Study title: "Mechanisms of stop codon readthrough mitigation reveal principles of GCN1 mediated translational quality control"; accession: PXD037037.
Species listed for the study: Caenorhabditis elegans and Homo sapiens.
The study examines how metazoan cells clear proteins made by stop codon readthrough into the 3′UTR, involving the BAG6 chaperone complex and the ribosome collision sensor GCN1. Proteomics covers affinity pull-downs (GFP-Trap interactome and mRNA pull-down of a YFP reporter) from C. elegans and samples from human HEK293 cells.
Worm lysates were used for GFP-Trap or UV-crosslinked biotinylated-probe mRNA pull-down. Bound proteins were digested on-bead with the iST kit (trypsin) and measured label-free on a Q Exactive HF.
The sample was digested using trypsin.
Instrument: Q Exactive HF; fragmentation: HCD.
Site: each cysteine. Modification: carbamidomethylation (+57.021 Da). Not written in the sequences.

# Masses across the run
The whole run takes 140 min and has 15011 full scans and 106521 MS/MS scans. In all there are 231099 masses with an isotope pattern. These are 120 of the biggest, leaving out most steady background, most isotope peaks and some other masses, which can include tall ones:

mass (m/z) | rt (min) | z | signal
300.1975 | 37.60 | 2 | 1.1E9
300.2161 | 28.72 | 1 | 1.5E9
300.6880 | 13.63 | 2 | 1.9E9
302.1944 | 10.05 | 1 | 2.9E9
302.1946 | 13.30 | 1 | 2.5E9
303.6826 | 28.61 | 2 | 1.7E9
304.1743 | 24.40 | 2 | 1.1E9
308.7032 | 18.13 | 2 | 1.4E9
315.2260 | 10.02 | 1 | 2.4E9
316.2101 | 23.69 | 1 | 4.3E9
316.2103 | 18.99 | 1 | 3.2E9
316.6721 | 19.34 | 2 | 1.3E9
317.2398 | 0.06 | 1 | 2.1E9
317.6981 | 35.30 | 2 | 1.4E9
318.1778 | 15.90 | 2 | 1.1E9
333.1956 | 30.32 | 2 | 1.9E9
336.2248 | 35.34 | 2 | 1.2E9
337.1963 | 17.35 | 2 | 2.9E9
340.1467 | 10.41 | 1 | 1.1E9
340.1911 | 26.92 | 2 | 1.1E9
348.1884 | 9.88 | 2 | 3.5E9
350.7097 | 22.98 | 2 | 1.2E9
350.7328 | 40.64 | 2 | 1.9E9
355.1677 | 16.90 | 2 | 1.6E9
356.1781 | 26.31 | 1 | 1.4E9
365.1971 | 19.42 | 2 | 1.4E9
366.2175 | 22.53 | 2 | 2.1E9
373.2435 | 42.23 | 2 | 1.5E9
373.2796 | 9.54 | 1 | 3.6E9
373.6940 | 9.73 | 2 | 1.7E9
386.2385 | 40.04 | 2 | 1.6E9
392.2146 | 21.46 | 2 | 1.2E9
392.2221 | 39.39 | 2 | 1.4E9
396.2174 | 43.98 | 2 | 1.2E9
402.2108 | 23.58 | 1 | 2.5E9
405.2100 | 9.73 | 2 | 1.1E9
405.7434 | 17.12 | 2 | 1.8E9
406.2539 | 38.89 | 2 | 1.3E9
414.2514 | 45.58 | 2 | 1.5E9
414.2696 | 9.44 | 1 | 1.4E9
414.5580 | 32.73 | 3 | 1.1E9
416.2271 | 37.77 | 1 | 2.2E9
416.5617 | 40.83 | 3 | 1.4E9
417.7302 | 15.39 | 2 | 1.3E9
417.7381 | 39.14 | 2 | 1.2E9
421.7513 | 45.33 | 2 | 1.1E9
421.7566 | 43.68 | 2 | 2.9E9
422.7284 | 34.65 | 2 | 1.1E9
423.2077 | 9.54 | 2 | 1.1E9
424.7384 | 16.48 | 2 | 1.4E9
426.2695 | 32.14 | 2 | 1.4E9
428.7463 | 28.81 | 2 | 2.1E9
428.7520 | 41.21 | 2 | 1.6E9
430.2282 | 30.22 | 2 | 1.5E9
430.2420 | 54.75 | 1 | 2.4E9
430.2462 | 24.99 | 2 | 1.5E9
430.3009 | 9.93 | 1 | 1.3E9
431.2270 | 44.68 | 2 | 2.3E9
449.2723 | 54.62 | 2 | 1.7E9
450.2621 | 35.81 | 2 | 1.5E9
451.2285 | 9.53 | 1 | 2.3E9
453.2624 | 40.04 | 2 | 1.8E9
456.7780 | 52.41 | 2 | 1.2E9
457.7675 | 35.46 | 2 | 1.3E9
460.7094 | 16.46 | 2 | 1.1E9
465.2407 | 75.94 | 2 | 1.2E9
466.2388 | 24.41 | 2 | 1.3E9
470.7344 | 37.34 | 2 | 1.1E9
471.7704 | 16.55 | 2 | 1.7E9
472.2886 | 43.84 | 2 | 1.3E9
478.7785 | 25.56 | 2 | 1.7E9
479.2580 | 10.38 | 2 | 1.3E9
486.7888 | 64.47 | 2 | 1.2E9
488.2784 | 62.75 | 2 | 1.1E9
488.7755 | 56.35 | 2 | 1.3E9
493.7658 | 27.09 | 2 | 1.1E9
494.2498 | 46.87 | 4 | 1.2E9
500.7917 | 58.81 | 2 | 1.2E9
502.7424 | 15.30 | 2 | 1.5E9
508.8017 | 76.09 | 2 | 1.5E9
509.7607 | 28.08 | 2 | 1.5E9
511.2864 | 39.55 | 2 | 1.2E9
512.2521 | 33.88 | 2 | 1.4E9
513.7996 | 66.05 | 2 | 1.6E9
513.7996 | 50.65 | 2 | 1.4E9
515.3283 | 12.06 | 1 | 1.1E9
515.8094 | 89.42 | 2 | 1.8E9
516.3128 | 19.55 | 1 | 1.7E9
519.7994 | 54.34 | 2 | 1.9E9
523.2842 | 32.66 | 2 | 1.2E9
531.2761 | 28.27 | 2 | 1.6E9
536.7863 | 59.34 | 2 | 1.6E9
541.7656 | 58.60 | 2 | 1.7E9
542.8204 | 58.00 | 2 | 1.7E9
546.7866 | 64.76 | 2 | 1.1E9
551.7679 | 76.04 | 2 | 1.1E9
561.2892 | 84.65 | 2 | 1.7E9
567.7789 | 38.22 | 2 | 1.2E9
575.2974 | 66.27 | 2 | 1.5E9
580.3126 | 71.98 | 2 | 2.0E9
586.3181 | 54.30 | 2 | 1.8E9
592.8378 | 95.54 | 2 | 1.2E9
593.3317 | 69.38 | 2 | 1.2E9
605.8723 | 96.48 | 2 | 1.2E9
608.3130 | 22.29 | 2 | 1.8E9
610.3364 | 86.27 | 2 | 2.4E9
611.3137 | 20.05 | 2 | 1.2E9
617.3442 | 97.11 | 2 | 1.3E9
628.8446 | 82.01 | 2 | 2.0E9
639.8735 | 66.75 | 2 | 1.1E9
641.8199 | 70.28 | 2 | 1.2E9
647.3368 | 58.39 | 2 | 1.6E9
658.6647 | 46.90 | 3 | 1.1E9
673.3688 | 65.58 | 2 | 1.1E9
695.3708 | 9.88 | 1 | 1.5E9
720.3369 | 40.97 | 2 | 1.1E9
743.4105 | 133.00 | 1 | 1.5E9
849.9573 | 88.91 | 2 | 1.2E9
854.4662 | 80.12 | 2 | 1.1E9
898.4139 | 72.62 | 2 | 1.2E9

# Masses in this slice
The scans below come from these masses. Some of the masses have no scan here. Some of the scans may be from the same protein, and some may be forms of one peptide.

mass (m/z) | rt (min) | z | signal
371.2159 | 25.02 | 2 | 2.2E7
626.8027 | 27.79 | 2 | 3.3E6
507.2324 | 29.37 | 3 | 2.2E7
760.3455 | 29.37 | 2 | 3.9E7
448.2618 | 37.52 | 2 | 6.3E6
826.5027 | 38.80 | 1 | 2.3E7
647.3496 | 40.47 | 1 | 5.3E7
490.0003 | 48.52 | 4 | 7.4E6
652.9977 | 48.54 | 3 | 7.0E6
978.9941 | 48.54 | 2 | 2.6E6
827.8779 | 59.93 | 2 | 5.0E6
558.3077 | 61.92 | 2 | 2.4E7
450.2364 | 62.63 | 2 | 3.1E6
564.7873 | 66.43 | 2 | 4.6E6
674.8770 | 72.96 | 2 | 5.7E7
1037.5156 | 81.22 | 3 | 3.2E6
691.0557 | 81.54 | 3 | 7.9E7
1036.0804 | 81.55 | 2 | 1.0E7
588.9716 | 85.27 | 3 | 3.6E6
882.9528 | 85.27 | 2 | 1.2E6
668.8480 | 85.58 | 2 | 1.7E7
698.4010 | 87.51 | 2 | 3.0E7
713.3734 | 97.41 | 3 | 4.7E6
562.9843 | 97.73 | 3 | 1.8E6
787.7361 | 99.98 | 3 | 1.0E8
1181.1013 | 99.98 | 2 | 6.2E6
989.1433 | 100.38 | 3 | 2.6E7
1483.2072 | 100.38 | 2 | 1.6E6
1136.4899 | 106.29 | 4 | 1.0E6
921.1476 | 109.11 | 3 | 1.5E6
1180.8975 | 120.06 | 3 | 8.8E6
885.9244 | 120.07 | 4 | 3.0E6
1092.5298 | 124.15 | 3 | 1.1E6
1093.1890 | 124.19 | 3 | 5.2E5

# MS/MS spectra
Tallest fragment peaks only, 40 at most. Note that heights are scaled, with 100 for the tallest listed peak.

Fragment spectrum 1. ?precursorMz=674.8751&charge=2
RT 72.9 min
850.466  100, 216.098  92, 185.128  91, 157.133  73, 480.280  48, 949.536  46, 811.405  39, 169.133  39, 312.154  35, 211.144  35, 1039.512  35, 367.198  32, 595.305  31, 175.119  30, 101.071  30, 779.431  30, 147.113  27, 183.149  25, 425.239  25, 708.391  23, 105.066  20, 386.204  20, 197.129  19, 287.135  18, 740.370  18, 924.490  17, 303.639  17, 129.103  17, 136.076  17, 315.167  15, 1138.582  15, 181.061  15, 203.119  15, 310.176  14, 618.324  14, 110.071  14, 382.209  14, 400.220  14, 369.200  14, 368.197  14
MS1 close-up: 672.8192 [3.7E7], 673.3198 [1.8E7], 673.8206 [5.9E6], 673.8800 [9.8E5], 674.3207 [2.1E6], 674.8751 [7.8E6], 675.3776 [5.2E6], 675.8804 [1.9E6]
Interpreted peaks: 850.466 y8; 216.098 int. SQ; 185.128 b2; 157.133 a2; 480.280 y4; 949.536 y9; 367.198 y3; 595.305 y5; 101.071 immonium Q; 779.431 y7; 147.113 y1; 708.391 y6; 386.204 int. ASQV; 287.135 int. ASQ; 129.103 y1-H2O; 136.076 immonium Y; 315.167 int. SQV; 310.176 y2; 382.209 b4-H2O; 400.220 b4
Likeliest peptide: IASQVAALDLGYK
Estimated confidence: near certain, 99%
From: NADH-ubiquinone oxidoreductase 75 kDa subunit, mitochondrial (NDUFS1, P28331, Homo sapiens)

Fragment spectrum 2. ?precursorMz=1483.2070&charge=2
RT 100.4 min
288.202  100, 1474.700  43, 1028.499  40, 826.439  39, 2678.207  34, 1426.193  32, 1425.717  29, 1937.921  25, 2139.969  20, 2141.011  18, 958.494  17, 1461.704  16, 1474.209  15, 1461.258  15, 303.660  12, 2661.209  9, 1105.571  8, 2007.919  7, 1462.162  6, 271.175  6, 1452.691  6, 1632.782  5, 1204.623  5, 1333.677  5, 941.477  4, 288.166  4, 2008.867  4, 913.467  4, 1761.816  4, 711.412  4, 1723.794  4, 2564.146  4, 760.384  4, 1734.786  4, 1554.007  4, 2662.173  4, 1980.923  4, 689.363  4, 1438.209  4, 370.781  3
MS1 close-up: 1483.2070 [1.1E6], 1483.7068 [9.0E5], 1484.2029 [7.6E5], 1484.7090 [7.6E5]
Interpreted peaks: 288.202 y2; 1474.700 prec-NH3 2+; 1028.499 b9; 826.439 b7; 2678.207 b25; 1425.717 y26 2+; 1937.921 y18; 2139.969 y20; 958.494 y10; 1474.209 prec-H2O 2+; 2661.209 b25-NH3; 1105.571 y11; 2007.919 b17; 271.175 y2-NH3; 1632.782 b14; 1204.623 y12; 1333.677 y13; 941.477 y10-NH3; 913.467 b8; 1761.816 b15; 711.412 b6; 1723.794 y16; 760.384 y8; 689.363 y7
Likeliest peptide: DLLNRVDSDTLCTEEVFPTAGAGTDLR
Estimated confidence: near certain, 99%
From: NADH-ubiquinone oxidoreductase 75 kDa subunit, mitochondrial (NDUFS1, P28331, Homo sapiens)

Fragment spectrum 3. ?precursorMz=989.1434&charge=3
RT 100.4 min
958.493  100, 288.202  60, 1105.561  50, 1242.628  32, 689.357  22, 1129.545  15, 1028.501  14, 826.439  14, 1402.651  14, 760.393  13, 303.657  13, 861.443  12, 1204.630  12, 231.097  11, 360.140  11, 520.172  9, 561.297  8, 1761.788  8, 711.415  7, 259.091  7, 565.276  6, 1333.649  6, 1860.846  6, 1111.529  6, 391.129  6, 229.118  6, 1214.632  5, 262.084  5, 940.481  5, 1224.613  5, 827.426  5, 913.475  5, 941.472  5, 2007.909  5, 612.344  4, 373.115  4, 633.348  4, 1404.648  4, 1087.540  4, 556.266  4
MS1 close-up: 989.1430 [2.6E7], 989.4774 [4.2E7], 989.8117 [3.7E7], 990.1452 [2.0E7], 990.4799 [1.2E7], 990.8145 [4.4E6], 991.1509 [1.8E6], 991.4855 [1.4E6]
The same neutral mass as scan 2, at another charge and at about the same time. Recurring here: that scan's b9, b15, y2, y7, y8, y10, y11 and y12.
Interpreted peaks: 958.493 y10; 288.202 y2; 1105.561 y11; 1242.628 b11; 689.357 y7; 1129.545 b10; 1028.501 b9; 826.439 b7; 1402.651 b12; 760.393 y8; 861.443 y9; 1204.630 y12; 231.097 int. TE; 360.140 int. TEE; 520.172 int. CTEE; 561.297 y5; 1761.788 b15; 711.415 b6; 259.091 int. EE; 565.276 b10 2+; 1860.846 b16; 1111.529 b10-H2O; 391.129 int. CTE; 229.118 b2; 1214.632 a11; 262.084 int. CT; 940.481 y10-H2O; 1224.613 b11-H2O; 913.475 b8; 941.472 y10-NH3; 612.344 b5; 373.115 int. CTE-H2O; 556.266 b10-H2O 2+
Likeliest peptide: DLLNRVDSDTLCTEEVFPTAGAGTDLR
Estimated confidence: near certain, 99%
From: NADH-ubiquinone oxidoreductase 75 kDa subunit, mitochondrial (NDUFS1, P28331, Homo sapiens)

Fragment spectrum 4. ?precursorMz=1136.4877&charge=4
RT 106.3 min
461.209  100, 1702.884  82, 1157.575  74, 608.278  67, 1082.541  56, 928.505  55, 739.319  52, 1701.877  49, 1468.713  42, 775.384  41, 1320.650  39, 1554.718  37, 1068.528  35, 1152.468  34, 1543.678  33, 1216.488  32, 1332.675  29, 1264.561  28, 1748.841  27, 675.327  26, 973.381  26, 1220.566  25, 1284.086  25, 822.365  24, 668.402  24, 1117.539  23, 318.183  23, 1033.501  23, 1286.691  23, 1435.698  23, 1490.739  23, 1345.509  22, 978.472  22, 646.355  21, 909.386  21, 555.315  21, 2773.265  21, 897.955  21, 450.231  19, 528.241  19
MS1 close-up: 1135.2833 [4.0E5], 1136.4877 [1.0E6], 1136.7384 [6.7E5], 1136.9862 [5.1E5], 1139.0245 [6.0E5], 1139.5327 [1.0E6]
Interpreted peaks: 461.209 y4; 608.278 y5; 1082.541 b19 2+; 739.319 y6; 1468.713 b13; 775.384 b20 3+; 1152.468 y10-CH4SO; 1216.488 y10; 973.381 y8; 1284.086 b22 2+; 1033.501 b9; 909.386 y8-CH4SO
Likeliest peptide: AREGVMEFLLANHPLDCPICDQGGECDLQDQSM[+15.9949]MFGNDR as its M+1 isotope
Estimated confidence: toss-up, 45%
Other possibilities: AREGVMEFLLANHPLDCPICDQGGECDLQ[+0.9840]DQSM[+15.9949]MFGNDR - long shot, 35%; AREGVMEFLLAN[+0.9840]HPLDCPICDQGGECDLQDQSM[+15.9949]MFGNDR - long shot, 5%; something unlisted - long shot, 15%
Either deamidation, or the instrument picked a heavier isotope.
From: NADH-ubiquinone oxidoreductase 75 kDa subunit, mitochondrial (NDUFS1, P28331, Homo sapiens)

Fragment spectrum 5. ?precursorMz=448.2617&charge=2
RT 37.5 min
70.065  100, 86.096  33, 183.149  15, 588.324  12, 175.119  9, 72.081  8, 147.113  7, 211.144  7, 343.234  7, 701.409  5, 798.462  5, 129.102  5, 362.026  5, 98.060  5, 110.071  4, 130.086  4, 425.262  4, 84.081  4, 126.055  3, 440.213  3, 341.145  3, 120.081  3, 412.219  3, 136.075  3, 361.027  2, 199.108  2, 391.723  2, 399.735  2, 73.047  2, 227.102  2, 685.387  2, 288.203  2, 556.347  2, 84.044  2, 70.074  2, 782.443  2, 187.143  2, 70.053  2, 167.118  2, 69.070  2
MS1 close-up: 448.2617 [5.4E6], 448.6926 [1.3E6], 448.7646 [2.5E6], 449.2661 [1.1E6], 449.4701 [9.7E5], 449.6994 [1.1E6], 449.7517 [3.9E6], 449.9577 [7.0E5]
Interpreted peaks: 70.065 immonium P; 86.096 immonium L/I; 183.149 a2; 72.081 immonium V; 147.113 y1; 211.144 b2; 343.234 y3; 129.102 y1-H2O; 130.086 y1-NH3; 84.081 immonium K-NH3; 440.213 int. PENV; 341.145 int. PEN; 199.108 int. PE-CO; 391.723 y7 2+; 227.102 int. PE; 685.387 y6; 556.347 y5; 84.044 immonium E-H2O; 782.443 y7
Likeliest peptide: IPENVPVK
Estimated confidence: very likely, 90%
From: Charged multivesicular body protein 6 (CHMP6, Q96FZ7, Homo sapiens)

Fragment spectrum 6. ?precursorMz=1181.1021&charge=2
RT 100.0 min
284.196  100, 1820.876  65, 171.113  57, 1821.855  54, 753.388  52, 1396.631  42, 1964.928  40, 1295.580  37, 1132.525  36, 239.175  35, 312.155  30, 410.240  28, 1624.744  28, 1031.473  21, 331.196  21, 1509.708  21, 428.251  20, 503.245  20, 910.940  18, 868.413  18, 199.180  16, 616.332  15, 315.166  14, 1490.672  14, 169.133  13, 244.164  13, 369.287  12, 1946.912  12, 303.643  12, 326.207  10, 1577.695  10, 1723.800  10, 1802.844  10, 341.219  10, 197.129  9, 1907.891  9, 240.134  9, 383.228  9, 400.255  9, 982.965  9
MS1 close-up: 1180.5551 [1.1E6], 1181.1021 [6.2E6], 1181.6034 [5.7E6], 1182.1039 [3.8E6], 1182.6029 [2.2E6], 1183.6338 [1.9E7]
Interpreted peaks: 284.196 b3; 1820.876 y16; 171.113 b2; 753.388 y7; 1396.631 y12; 1964.928 y18; 1295.580 y11; 1132.525 y10; 312.155 int. PVD; 1624.744 y14; 1031.473 y9; 331.196 y3; 1509.708 y13; 503.245 y5; 910.940 y16 2+; 868.413 y8; 616.332 y6; 169.133 int. PV-CO; 244.164 y2; 1946.912 y18-H2O; 1723.800 y15; 1802.844 y16-H2O; 197.129 int. PV; 1907.891 y17; 982.965 y18 2+
Likeliest peptide: VALIGSPVDLTYTYDHLGDSPK
Estimated confidence: near certain, 99%
From: NADH-ubiquinone oxidoreductase 75 kDa subunit, mitochondrial (NDUFS1, P28331, Homo sapiens)

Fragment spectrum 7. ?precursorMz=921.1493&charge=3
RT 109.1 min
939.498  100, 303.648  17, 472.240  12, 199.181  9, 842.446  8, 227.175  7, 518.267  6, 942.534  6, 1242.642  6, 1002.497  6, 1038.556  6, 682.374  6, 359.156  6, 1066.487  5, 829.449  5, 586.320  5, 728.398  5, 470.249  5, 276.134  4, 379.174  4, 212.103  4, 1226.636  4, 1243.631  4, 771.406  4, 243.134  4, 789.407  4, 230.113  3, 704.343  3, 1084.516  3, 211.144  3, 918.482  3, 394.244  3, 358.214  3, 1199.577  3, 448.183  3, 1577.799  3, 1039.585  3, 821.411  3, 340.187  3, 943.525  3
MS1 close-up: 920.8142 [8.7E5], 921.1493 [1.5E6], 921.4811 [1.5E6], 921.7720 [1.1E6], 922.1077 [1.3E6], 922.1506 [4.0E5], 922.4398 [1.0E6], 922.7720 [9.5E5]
Interpreted peaks: no assignments
Likeliest peptide: no confident match

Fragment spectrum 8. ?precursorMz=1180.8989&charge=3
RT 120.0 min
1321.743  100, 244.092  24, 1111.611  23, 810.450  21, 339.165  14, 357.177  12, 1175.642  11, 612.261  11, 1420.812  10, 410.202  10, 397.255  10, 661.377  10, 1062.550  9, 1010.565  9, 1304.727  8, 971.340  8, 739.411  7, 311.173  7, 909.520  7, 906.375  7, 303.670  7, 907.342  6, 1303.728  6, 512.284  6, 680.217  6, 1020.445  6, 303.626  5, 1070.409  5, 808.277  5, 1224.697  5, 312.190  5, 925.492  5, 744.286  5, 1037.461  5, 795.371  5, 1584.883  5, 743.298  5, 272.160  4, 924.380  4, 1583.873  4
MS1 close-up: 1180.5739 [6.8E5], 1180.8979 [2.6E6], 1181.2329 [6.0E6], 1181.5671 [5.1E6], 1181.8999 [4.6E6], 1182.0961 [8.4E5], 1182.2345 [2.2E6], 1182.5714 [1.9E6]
Interpreted peaks: 1321.743 y12; 244.092 b2; 1111.611 y10; 810.450 y7; 339.165 b3-H2O; 357.177 b3; 612.261 b6-H2O; 1420.812 y13; 410.202 b4-H2O; 397.255 y3; 661.377 y12 2+; 1010.565 y9; 1304.727 y12-NH3; 739.411 y6; 909.520 y8; 906.375 b8-H2O; 907.342 b8-NH3; 1303.728 y12-H2O; 512.284 y4; 1020.445 b9-NH3; 1224.697 y11; 312.190 int. PIT; 744.286 b7-NH3; 1037.461 b9; 1584.883 y14 M+1; 743.298 b7-H2O; 272.160 int. LAS; 924.380 b8; 1583.873 y14
Likeliest peptide: ENLASDMYLISQM[+15.9949]DSDQYVPITTVANLDHIK
Estimated confidence: near certain, 99%
From: La-related protein 4B (LARP4B, Q92615, Homo sapiens)

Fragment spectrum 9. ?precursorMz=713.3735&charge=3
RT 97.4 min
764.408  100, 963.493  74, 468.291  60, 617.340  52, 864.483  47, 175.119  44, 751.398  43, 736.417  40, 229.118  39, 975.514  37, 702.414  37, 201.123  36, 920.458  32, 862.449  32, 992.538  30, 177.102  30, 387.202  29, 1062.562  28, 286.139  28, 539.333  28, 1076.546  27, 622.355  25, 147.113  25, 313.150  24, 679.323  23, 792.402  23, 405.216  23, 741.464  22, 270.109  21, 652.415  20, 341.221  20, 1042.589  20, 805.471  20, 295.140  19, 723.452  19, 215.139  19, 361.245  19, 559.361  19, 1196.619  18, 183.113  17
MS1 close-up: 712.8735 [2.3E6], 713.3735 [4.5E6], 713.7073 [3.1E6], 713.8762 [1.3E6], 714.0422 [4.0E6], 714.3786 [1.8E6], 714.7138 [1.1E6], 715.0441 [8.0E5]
Interpreted peaks: 764.408 b6; 963.493 y8; 617.340 b5; 175.119 y1; 736.417 a6; 702.414 y6; 862.449 y7; 1062.562 y9; 1076.546 b9; 313.150 int. PSQ; 295.140 int. PSQ-H2O
Likeliest peptide: REALFFPSQVTCTEALLR
Estimated confidence: very likely, 90%
From: Mitochondrial cardiolipin hydrolase (PLD6, Q8N2A8, Homo sapiens)

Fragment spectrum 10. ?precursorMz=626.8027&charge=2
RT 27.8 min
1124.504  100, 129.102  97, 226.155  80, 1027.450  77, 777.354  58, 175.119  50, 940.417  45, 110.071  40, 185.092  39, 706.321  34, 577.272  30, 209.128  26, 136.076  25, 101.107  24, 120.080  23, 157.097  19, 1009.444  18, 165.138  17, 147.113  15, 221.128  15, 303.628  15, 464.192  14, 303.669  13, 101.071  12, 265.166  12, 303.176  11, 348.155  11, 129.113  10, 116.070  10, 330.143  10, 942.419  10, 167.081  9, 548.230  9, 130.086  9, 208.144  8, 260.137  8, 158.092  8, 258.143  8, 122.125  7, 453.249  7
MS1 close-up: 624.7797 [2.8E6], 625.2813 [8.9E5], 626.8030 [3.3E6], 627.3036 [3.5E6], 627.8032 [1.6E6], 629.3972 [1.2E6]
Interpreted peaks: 1124.504 y9; 226.155 b2; 1027.450 y8; 777.354 y6; 175.119 y1; 940.417 y7; 185.092 int. PS; 706.321 y5; 577.272 y4; 209.128 b2-NH3; 136.076 immonium Y; 101.107 a1; 157.097 int. PS-CO; 1009.444 y8-H2O; 464.192 y3; 348.155 int. PSY; 129.113 immonium R; 330.143 int. PSY-H2O; 167.081 int. PS-H2O; 208.144 b2-H2O; 158.092 y1-NH3
Likeliest peptide: KPSYAEICQ[+0.9840]R
Estimated confidence: near certain, 99%
From: La-related protein 4B (LARP4B, Q92615, Homo sapiens)

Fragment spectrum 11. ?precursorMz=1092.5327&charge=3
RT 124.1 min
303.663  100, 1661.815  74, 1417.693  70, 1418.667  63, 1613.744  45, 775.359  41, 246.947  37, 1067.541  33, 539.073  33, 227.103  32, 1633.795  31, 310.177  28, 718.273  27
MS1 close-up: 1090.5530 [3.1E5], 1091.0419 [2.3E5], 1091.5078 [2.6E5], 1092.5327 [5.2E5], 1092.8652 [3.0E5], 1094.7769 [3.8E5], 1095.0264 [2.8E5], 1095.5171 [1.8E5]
Interpreted peaks: 1661.815 y15; 1417.693 y13; 1613.744 b14; 775.359 y7; 1067.541 b9; 227.103 int. PE
Likeliest peptide: TTQLIEMLHADM[+15.9949]NVPFPEGFVIANDVDNK as its M+1 isotope
Estimated confidence: toss-up, 50%
Other possibilities: TTQLIEM[+15.9949]LHADMNVPFPEGFVIANDVDNK as its M+1 isotope - long shot, 10%; something unlisted - toss-up, 40%
The fragments leave the site open.
From: RNA cytosine C(5)-methyltransferase NSUN2 (NSUN2, Q08J23, Homo sapiens), if the peptide is right

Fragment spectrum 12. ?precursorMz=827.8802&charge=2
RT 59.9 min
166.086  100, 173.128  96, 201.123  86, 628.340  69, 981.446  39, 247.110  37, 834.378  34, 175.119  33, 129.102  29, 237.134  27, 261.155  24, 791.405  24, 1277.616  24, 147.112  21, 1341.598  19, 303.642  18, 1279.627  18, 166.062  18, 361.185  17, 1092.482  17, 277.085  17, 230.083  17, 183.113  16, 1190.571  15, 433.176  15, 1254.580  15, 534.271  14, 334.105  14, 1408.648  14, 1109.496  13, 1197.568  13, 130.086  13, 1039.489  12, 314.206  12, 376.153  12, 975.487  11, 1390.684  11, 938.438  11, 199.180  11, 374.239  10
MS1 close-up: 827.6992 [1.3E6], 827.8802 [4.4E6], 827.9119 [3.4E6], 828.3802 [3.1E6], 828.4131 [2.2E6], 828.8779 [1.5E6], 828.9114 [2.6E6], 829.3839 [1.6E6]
Interpreted peaks: 981.446 y8; 247.110 b2; 834.378 y7; 129.102 y1-H2O; 261.155 y2; 147.112 y1; 1092.482 y9-NH3; 183.113 b2-CH4SO; 433.176 b4; 534.271 y4; 334.105 int. M[+15.9949]EG; 1408.648 y12; 1109.496 y9; 130.086 y1-NH3; 376.153 b3; 374.239 y3
Likeliest peptide: VM[+15.9949]EGLQFGNECLNK
Estimated confidence: near certain, 99%
From: Charged multivesicular body protein 6 (CHMP6, Q96FZ7, Homo sapiens)

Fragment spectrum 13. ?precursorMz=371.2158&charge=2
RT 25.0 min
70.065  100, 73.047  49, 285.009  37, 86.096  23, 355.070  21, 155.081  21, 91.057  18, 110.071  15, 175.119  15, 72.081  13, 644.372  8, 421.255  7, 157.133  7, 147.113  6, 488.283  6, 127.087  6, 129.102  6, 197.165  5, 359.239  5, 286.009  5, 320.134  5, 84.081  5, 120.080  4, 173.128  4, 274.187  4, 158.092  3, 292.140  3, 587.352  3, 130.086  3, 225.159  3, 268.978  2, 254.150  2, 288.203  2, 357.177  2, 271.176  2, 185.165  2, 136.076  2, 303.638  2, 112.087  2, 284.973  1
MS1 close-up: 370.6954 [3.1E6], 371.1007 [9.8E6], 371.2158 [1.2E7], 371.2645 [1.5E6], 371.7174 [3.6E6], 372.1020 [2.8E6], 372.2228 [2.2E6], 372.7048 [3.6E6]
Interpreted peaks: 70.065 immonium P; 86.096 immonium L/I; 155.081 b2; 175.119 y1; 72.081 immonium V; 644.372 y6; 488.283 y4; 127.087 a2; 359.239 y3; 158.092 y1-NH3; 587.352 y5; 254.150 b3; 288.203 y2; 357.177 int. GVEA; 271.176 y2-NH3; 112.087 immonium R-NH3
Likeliest peptide: PGVEAIR
Estimated confidence: near certain, 99%
From: NADH-ubiquinone oxidoreductase 75 kDa subunit, mitochondrial (NDUFS1, P28331, Homo sapiens)

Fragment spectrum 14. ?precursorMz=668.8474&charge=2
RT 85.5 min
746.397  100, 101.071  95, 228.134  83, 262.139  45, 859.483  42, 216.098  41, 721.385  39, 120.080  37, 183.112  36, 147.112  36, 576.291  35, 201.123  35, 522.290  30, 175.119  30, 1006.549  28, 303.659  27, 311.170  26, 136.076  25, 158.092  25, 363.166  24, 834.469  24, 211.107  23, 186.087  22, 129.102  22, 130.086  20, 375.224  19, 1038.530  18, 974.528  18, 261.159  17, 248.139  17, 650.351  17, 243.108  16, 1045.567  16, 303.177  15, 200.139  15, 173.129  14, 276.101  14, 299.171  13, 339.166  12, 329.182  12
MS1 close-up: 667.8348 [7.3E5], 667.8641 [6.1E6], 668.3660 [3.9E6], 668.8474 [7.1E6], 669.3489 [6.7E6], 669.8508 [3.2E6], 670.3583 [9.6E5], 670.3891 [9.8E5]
Interpreted peaks: 101.071 immonium Q; 228.134 b2; 262.139 y2; 721.385 y6; 120.080 immonium F; 147.112 y1; 522.290 y4; 834.469 y7; 211.107 b2-NH3; 129.102 y1-H2O; 130.086 y1-NH3; 375.224 y3; 1038.530 y9; 974.528 y9-CH4SO; 650.351 y5; 243.108 int. NAG; 1045.567 y10-CH4SO; 200.139 a2; 276.101 int. AGM[+15.9949]; 299.171 b3; 339.166 b4-NH3
Likeliest peptide: INAGM[+15.9949]LAQFIDK
Estimated confidence: near certain, 99%
From: Replication protein A 14 kDa subunit (RPA3, P35244, Homo sapiens)

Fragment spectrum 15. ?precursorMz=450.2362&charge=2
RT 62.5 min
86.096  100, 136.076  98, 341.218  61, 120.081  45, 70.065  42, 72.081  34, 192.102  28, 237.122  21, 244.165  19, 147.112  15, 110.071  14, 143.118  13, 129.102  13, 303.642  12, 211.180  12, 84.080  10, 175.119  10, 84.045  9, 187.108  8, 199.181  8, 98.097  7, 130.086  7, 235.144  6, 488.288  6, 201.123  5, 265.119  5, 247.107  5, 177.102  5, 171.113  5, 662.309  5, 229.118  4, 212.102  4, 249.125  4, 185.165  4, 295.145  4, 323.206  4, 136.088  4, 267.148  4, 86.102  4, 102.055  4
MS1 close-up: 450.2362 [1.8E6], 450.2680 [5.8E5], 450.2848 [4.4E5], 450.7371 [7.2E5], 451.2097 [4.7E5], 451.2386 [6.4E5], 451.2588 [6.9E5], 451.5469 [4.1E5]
Interpreted peaks: 136.076 immonium Y; 341.218 y3; 120.081 immonium F; 70.065 immonium P; 237.122 a2; 244.165 y2; 147.112 y1; 129.102 y1-H2O; 84.080 immonium K-NH3; 130.086 y1-NH3; 488.288 y4; 265.119 b2; 247.107 b2-H2O; 249.125 int. TF; 295.145 int. FF; 323.206 y3-H2O; 267.148 int. FF-CO
Likeliest peptide: YTFFPPK
Estimated confidence: near certain, 99%
From: Mitochondrial cardiolipin hydrolase (PLD6, Q8N2A8, Homo sapiens)

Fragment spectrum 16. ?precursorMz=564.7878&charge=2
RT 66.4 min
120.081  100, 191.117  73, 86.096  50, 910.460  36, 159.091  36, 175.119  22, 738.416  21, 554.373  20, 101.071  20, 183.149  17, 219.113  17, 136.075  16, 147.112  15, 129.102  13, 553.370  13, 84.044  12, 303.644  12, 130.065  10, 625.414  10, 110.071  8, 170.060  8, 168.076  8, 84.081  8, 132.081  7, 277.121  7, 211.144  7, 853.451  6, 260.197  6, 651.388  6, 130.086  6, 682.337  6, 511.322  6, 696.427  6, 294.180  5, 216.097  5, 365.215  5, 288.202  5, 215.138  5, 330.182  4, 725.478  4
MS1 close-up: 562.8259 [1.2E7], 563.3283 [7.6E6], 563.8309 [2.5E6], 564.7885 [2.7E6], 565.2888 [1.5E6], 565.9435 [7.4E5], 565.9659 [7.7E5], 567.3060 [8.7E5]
Interpreted peaks: 120.081 immonium F; 191.117 a2; 86.096 immonium L/I; 910.460 y8; 175.119 y1; 738.416 y6; 219.113 b2; 136.075 immonium Y; 853.451 y7; 651.388 y5; 288.202 y2
Likeliest peptide: AFGDSSYLLR
Estimated confidence: near certain, 99%
From: Zinc finger protein 768 (ZNF768, Q9H5H4, Homo sapiens)

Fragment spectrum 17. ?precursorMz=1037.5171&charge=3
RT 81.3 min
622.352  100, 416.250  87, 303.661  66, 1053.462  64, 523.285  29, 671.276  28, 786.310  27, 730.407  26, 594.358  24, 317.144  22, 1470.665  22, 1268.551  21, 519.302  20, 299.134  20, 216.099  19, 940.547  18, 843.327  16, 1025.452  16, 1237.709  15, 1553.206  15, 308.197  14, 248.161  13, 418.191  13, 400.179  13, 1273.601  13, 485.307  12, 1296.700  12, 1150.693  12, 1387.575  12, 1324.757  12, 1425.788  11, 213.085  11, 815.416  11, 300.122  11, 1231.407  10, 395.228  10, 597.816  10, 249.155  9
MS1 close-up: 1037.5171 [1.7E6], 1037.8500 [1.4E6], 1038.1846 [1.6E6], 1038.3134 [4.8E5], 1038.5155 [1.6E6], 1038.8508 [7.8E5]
Interpreted peaks: 622.352 int. PPLSQV; 416.250 y4; 1053.462 b10; 523.285 int. PPLSQ; 671.276 b6; 786.310 b7; 730.407 y7; 317.144 int. SQT; 1470.665 b14; 1268.551 b12; 519.302 y10 2+; 299.134 int. SQT-H2O; 216.099 int. SQ; 940.547 y9; 843.327 b8; 1237.709 y12; 308.197 int. IPP; 248.161 y2; 418.191 int. SQTT; 1150.693 y11; 1324.757 y13; 1425.788 y14; 395.228 int. SIPP; 249.155 y5-H2O 2+
Likeliest peptide: DSAHLM[+15.9949]N[+0.9840]GPISQTTSQTSSIPPLSQVPATK
Estimated confidence: very likely, 95%
From: La-related protein 4B (LARP4B, Q92615, Homo sapiens)

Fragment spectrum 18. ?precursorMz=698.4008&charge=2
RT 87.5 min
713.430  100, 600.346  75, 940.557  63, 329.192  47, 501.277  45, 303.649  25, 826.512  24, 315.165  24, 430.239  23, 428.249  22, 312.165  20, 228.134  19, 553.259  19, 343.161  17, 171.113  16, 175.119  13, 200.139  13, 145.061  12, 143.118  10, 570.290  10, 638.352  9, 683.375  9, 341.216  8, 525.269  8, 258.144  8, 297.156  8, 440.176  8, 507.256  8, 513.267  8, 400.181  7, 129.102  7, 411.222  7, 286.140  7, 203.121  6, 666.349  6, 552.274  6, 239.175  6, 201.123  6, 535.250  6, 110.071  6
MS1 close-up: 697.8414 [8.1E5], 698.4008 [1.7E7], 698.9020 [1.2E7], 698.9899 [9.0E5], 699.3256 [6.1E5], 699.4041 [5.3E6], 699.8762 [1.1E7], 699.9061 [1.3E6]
Interpreted peaks: 713.430 y7; 600.346 y6; 940.557 y9; 329.192 y3; 501.277 y5; 826.512 y8; 430.239 y4; 312.165 y3-NH3; 228.134 int. NI; 171.113 int. VA; 175.119 y1; 200.139 int. NI-CO; 143.118 int. VA-CO; 341.216 int. NIL; 666.349 b6-NH3
Likeliest peptide: NKNVNILVATPGR
Estimated confidence: very likely, 85%
Other possibilities: KNNVNILVATPGR - long shot, 5%
Two adjacent residues could be the other way round.
From: Probable ATP-dependent RNA helicase DDX55 homolog (ZK512.2, P34640, Caenorhabditis elegans)

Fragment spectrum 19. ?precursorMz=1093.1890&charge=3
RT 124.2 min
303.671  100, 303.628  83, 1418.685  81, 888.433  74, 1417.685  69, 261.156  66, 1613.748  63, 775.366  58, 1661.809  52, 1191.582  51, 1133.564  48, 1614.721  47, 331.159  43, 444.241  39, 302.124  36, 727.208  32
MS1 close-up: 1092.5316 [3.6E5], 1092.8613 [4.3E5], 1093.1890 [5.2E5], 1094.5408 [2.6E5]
Interpreted peaks: 1418.685 y13 M+1; 888.433 y8; 1417.685 y13; 261.156 y2; 775.366 y7; 1661.809 y15; 1191.582 y11; 1614.721 b14; 331.159 b3; 444.241 b4
Likeliest peptide: TTQLIEM[+15.9949]LHADMN[+0.9840]VPFPEGFVIANDVDNK as its M+2 isotope
Estimated confidence: toss-up, 40%
Other possibilities: TTQLIEMLHADM[+15.9949]NVPFPEGFVIANDVDNK as its M+3 isotope - long shot, 30%; TTQLIEM[+15.9949]LHADMNVPFPEGFVIANDVDNK as its M+3 isotope - long shot, 15%
From: RNA cytosine C(5)-methyltransferase NSUN2 (NSUN2, Q08J23, Homo sapiens)

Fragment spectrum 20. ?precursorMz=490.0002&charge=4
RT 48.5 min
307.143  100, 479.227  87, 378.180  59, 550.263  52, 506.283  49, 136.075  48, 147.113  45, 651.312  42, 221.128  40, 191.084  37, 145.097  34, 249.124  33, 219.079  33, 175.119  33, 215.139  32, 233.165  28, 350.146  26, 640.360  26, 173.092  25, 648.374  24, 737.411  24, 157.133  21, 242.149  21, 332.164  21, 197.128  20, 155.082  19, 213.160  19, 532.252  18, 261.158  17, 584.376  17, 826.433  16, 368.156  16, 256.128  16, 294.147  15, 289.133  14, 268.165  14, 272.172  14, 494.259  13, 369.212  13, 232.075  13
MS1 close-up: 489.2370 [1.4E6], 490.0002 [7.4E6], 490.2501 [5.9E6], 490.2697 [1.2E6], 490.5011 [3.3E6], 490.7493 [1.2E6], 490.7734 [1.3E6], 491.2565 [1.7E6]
Interpreted peaks: 307.143 y2; 479.227 y4; 378.180 y3; 550.263 y5; 147.113 y1; 651.312 y6; 350.146 b3-H2O; 532.252 y5-H2O; 368.156 b3; 256.128 int. PSA; 289.133 y2-H2O; 369.212 int. LPSA
Likeliest peptide: ETHSVDRLPSALTATACK
Estimated confidence: very likely, 90%
From: La-related protein 4B (LARP4B, Q92615, Homo sapiens)

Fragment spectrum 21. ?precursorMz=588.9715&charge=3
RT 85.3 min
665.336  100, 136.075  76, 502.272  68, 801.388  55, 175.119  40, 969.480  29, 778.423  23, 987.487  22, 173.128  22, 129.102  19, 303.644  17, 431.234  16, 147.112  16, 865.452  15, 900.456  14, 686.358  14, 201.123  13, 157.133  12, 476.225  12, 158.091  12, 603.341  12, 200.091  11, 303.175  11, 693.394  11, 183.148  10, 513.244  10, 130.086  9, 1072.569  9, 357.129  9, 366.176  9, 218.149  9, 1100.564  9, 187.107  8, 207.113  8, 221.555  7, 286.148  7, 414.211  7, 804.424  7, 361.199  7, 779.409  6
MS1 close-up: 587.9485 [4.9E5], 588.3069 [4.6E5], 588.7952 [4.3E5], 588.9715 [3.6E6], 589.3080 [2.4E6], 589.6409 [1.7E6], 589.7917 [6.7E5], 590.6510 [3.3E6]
Interpreted peaks: 665.336 y5; 136.075 immonium Y; 502.272 y4; 801.388 b7; 175.119 y1; 969.480 b9-H2O; 778.423 y6; 987.487 b9; 173.128 int. SL-CO; 431.234 y3; 865.452 y7; 900.456 b8; 686.358 b6; 201.123 int. SL; 476.225 b4; 158.091 y1-NH3; 303.175 y2; 1100.564 b10; 187.107 int. VS; 286.148 y2-NH3; 414.211 y3-NH3; 361.199 int. GFR
Likeliest peptide: N[+0.9840]GFRPLDVSLYAQQR
Estimated confidence: near certain, 98%
From: La-related protein 4B (LARP4B, Q92615, Homo sapiens)

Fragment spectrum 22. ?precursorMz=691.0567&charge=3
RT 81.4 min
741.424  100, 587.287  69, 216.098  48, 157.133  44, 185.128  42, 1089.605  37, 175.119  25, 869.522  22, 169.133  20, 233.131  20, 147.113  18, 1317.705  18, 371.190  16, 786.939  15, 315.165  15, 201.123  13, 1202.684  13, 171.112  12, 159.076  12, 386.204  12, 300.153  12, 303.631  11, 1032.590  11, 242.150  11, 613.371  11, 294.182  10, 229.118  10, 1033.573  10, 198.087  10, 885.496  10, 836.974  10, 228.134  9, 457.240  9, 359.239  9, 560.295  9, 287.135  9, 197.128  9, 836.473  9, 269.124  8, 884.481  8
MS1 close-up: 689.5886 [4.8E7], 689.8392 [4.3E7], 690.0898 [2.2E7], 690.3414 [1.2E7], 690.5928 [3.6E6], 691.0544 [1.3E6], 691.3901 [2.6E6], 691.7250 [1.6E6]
Relative to scan 1, this peptide measures about 722.41 Da heavier. Shared peaks include that scan's b2. Moved by the same mass: scan 1's y1 to 869.522 (y8 here), y2 to 1032.590 (y9 here), y3 to 1089.605 (y10 here), y4 to 1202.684 (y11 here), y5 to 1317.705 (y12 here).
Interpreted peaks: 741.424 y7; 216.098 int. SQ; 157.133 a2; 185.128 b2; 1089.605 y10; 175.119 y1; 869.522 y8; 1317.705 y12; 371.190 int. AALD; 786.939 y15 2+; 315.165 int. SQV; 201.123 int. LD-CO; 1202.684 y11; 171.112 int. VA; 159.076 int. AS; 386.204 int. ASQV; 300.153 int. ALD; 1032.590 y9; 242.150 int. VAA; 294.182 y5 2+; 229.118 int. LD; 198.087 int. SQ-H2O; 836.974 y16 2+ M+1; 228.134 int. QV; 359.239 y3; 287.135 int. ASQ; 836.473 y16 2+; 269.124 int. ASQ-H2O
Likeliest peptide: IASQVAALDLGYKPGVEAIR
Estimated confidence: near certain, 99%
From: NADH-ubiquinone oxidoreductase 75 kDa subunit, mitochondrial (NDUFS1, P28331, Homo sapiens)

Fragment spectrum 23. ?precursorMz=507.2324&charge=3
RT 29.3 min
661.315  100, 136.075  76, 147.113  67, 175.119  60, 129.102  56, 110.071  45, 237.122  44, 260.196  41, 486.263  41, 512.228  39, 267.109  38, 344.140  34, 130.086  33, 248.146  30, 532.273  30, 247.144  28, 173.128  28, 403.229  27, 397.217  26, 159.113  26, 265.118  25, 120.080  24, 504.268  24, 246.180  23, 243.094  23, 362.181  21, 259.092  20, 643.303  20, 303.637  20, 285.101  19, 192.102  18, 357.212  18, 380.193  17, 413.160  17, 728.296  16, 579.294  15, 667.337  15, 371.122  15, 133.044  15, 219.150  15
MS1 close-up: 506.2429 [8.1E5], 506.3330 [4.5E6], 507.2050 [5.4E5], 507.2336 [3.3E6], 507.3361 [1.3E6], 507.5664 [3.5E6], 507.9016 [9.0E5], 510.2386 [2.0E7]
Interpreted peaks: 661.315 y5; 175.119 y1; 110.071 immonium H; 512.228 b4; 532.273 y4; 403.229 y3; 643.303 y5-H2O; 285.101 b2; 413.160 b3
Likeliest peptide: M[+15.9949]HQVM[+15.9949]SIEEVER
Estimated confidence: very likely, 95%
From: Charged multivesicular body protein 6 (CHMP6, Q96FZ7, Homo sapiens)

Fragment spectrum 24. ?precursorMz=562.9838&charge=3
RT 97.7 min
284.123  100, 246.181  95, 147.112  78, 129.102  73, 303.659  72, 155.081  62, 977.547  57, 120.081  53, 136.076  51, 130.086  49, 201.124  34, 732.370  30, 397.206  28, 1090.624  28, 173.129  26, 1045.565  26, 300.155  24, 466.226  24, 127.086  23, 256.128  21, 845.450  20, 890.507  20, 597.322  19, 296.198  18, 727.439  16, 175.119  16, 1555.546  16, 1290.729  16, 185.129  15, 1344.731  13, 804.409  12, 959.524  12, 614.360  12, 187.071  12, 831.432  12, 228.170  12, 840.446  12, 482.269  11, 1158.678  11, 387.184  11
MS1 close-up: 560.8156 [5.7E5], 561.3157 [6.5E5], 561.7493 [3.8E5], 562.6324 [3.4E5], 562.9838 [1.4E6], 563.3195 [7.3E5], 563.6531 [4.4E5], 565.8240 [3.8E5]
Interpreted peaks: 284.123 b3; 246.181 y2; 147.112 y1; 129.102 y1-H2O; 155.081 b2; 977.547 y8; 136.076 immonium Y; 130.086 y1-NH3; 201.124 int. LS; 397.206 b4; 1090.624 y9; 173.129 int. LS-CO; 300.155 int. GEL; 466.226 b5-H2O; 127.086 a2; 256.128 a3; 890.507 y7; 597.322 b6; 727.439 y6; 1290.729 y11; 959.524 y8-H2O; 614.360 y5; 187.071 int. GE; 228.170 y2-H2O; 482.269 int. IRPD; 387.184 int. GELS
Likeliest peptide: PGELSLLSYIRPDVK
Estimated confidence: near certain, 99%
From: S1 RNA-binding domain-containing protein 1 (SRBD1, Q8N5C6, Homo sapiens)

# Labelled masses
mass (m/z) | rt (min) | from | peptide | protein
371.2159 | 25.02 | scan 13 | PGVEAIR | NDUFS1
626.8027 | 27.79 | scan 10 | KPSYAEICQ[+0.9840]R | LARP4B
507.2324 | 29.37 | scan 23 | M[+15.9949]HQVM[+15.9949]SIEEVER | CHMP6
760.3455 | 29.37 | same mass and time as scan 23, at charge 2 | M[+15.9949]HQVM[+15.9949]SIEEVER | CHMP6
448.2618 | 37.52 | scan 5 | IPENVPVK | CHMP6
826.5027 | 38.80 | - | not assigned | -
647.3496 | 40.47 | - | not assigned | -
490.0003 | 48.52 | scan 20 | ETHSVDRLPSALTATACK | LARP4B
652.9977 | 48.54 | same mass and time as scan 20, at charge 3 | ETHSVDRLPSALTATACK | LARP4B
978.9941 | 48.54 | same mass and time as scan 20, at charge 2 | ETHSVDRLPSALTATACK | LARP4B
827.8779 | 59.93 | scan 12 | VM[+15.9949]EGLQFGNECLNK | CHMP6
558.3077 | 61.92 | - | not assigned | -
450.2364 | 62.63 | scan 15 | YTFFPPK | PLD6
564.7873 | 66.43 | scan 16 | AFGDSSYLLR | ZNF768
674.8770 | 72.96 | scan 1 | IASQVAALDLGYK | NDUFS1
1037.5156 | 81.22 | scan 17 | DSAHLM[+15.9949]N[+0.9840]GPISQTTSQTSSIPPLSQVPATK | LARP4B
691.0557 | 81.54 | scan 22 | IASQVAALDLGYKPGVEAIR | NDUFS1
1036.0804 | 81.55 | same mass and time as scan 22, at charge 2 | IASQVAALDLGYKPGVEAIR | NDUFS1
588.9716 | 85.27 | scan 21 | N[+0.9840]GFRPLDVSLYAQQR | LARP4B
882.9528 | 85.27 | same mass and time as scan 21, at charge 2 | N[+0.9840]GFRPLDVSLYAQQR | LARP4B
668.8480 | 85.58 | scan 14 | INAGM[+15.9949]LAQFIDK | RPA3
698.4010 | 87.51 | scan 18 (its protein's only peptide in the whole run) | NKNVNILVATPGR | ZK512.2 (rests on one peptide)
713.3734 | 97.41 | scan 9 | REALFFPSQVTCTEALLR | PLD6
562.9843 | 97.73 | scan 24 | PGELSLLSYIRPDVK | SRBD1
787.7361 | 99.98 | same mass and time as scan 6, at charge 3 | VALIGSPVDLTYTYDHLGDSPK | NDUFS1
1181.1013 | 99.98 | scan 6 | VALIGSPVDLTYTYDHLGDSPK | NDUFS1
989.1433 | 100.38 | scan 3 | DLLNRVDSDTLCTEEVFPTAGAGTDLR | NDUFS1
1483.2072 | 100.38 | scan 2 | DLLNRVDSDTLCTEEVFPTAGAGTDLR | NDUFS1
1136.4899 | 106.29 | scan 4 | AREGVMEFLLANHPLDCPICDQGGECDLQDQSM[+15.9949]MFGNDR as its M+1 isotope (uncertain) | NDUFS1
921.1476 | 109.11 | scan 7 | not assigned | -
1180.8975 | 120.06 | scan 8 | ENLASDMYLISQM[+15.9949]DSDQYVPITTVANLDHIK | LARP4B
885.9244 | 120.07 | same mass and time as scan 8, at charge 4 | ENLASDMYLISQM[+15.9949]DSDQYVPITTVANLDHIK | LARP4B
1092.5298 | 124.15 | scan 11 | TTQLIEMLHADM[+15.9949]NVPFPEGFVIANDVDNK as its M+1 isotope (only a guess) | NSUN2, if the peptide is right
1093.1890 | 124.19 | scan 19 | TTQLIEM[+15.9949]LHADMN[+0.9840]VPFPEGFVIANDVDNK as its M+2 isotope (modification uncertain) | NSUN2

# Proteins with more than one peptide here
- Scans 1, 2, 3, 4, 6, 13 and 22: 6 peptides of NADH-ubiquinone oxidoreductase 75 kDa subunit, mitochondrial (NDUFS1, P28331, Homo sapiens). These scans cover residues 112-150, 356-382, 429-450 and 519-538 of its 727 residues.
- Scans 5, 12 and 23: 3 peptides of Charged multivesicular body protein 6 (CHMP6, Q96FZ7, Homo sapiens). These scans cover residues 100-125 and 182-189 of its 201 residues.
- Scans 8, 10, 17, 20 and 21: 5 peptides of La-related protein 4B (LARP4B, Q92615, Homo sapiens). These scans cover residues 23-52, 171-201, 322-336, 617-634 and 647-656 of its 738 residues.
- Scans 9 and 15: 2 peptides of Mitochondrial cardiolipin hydrolase (PLD6, Q8N2A8, Homo sapiens). These scans cover residues 39-56 and 214-220 of its 252 residues.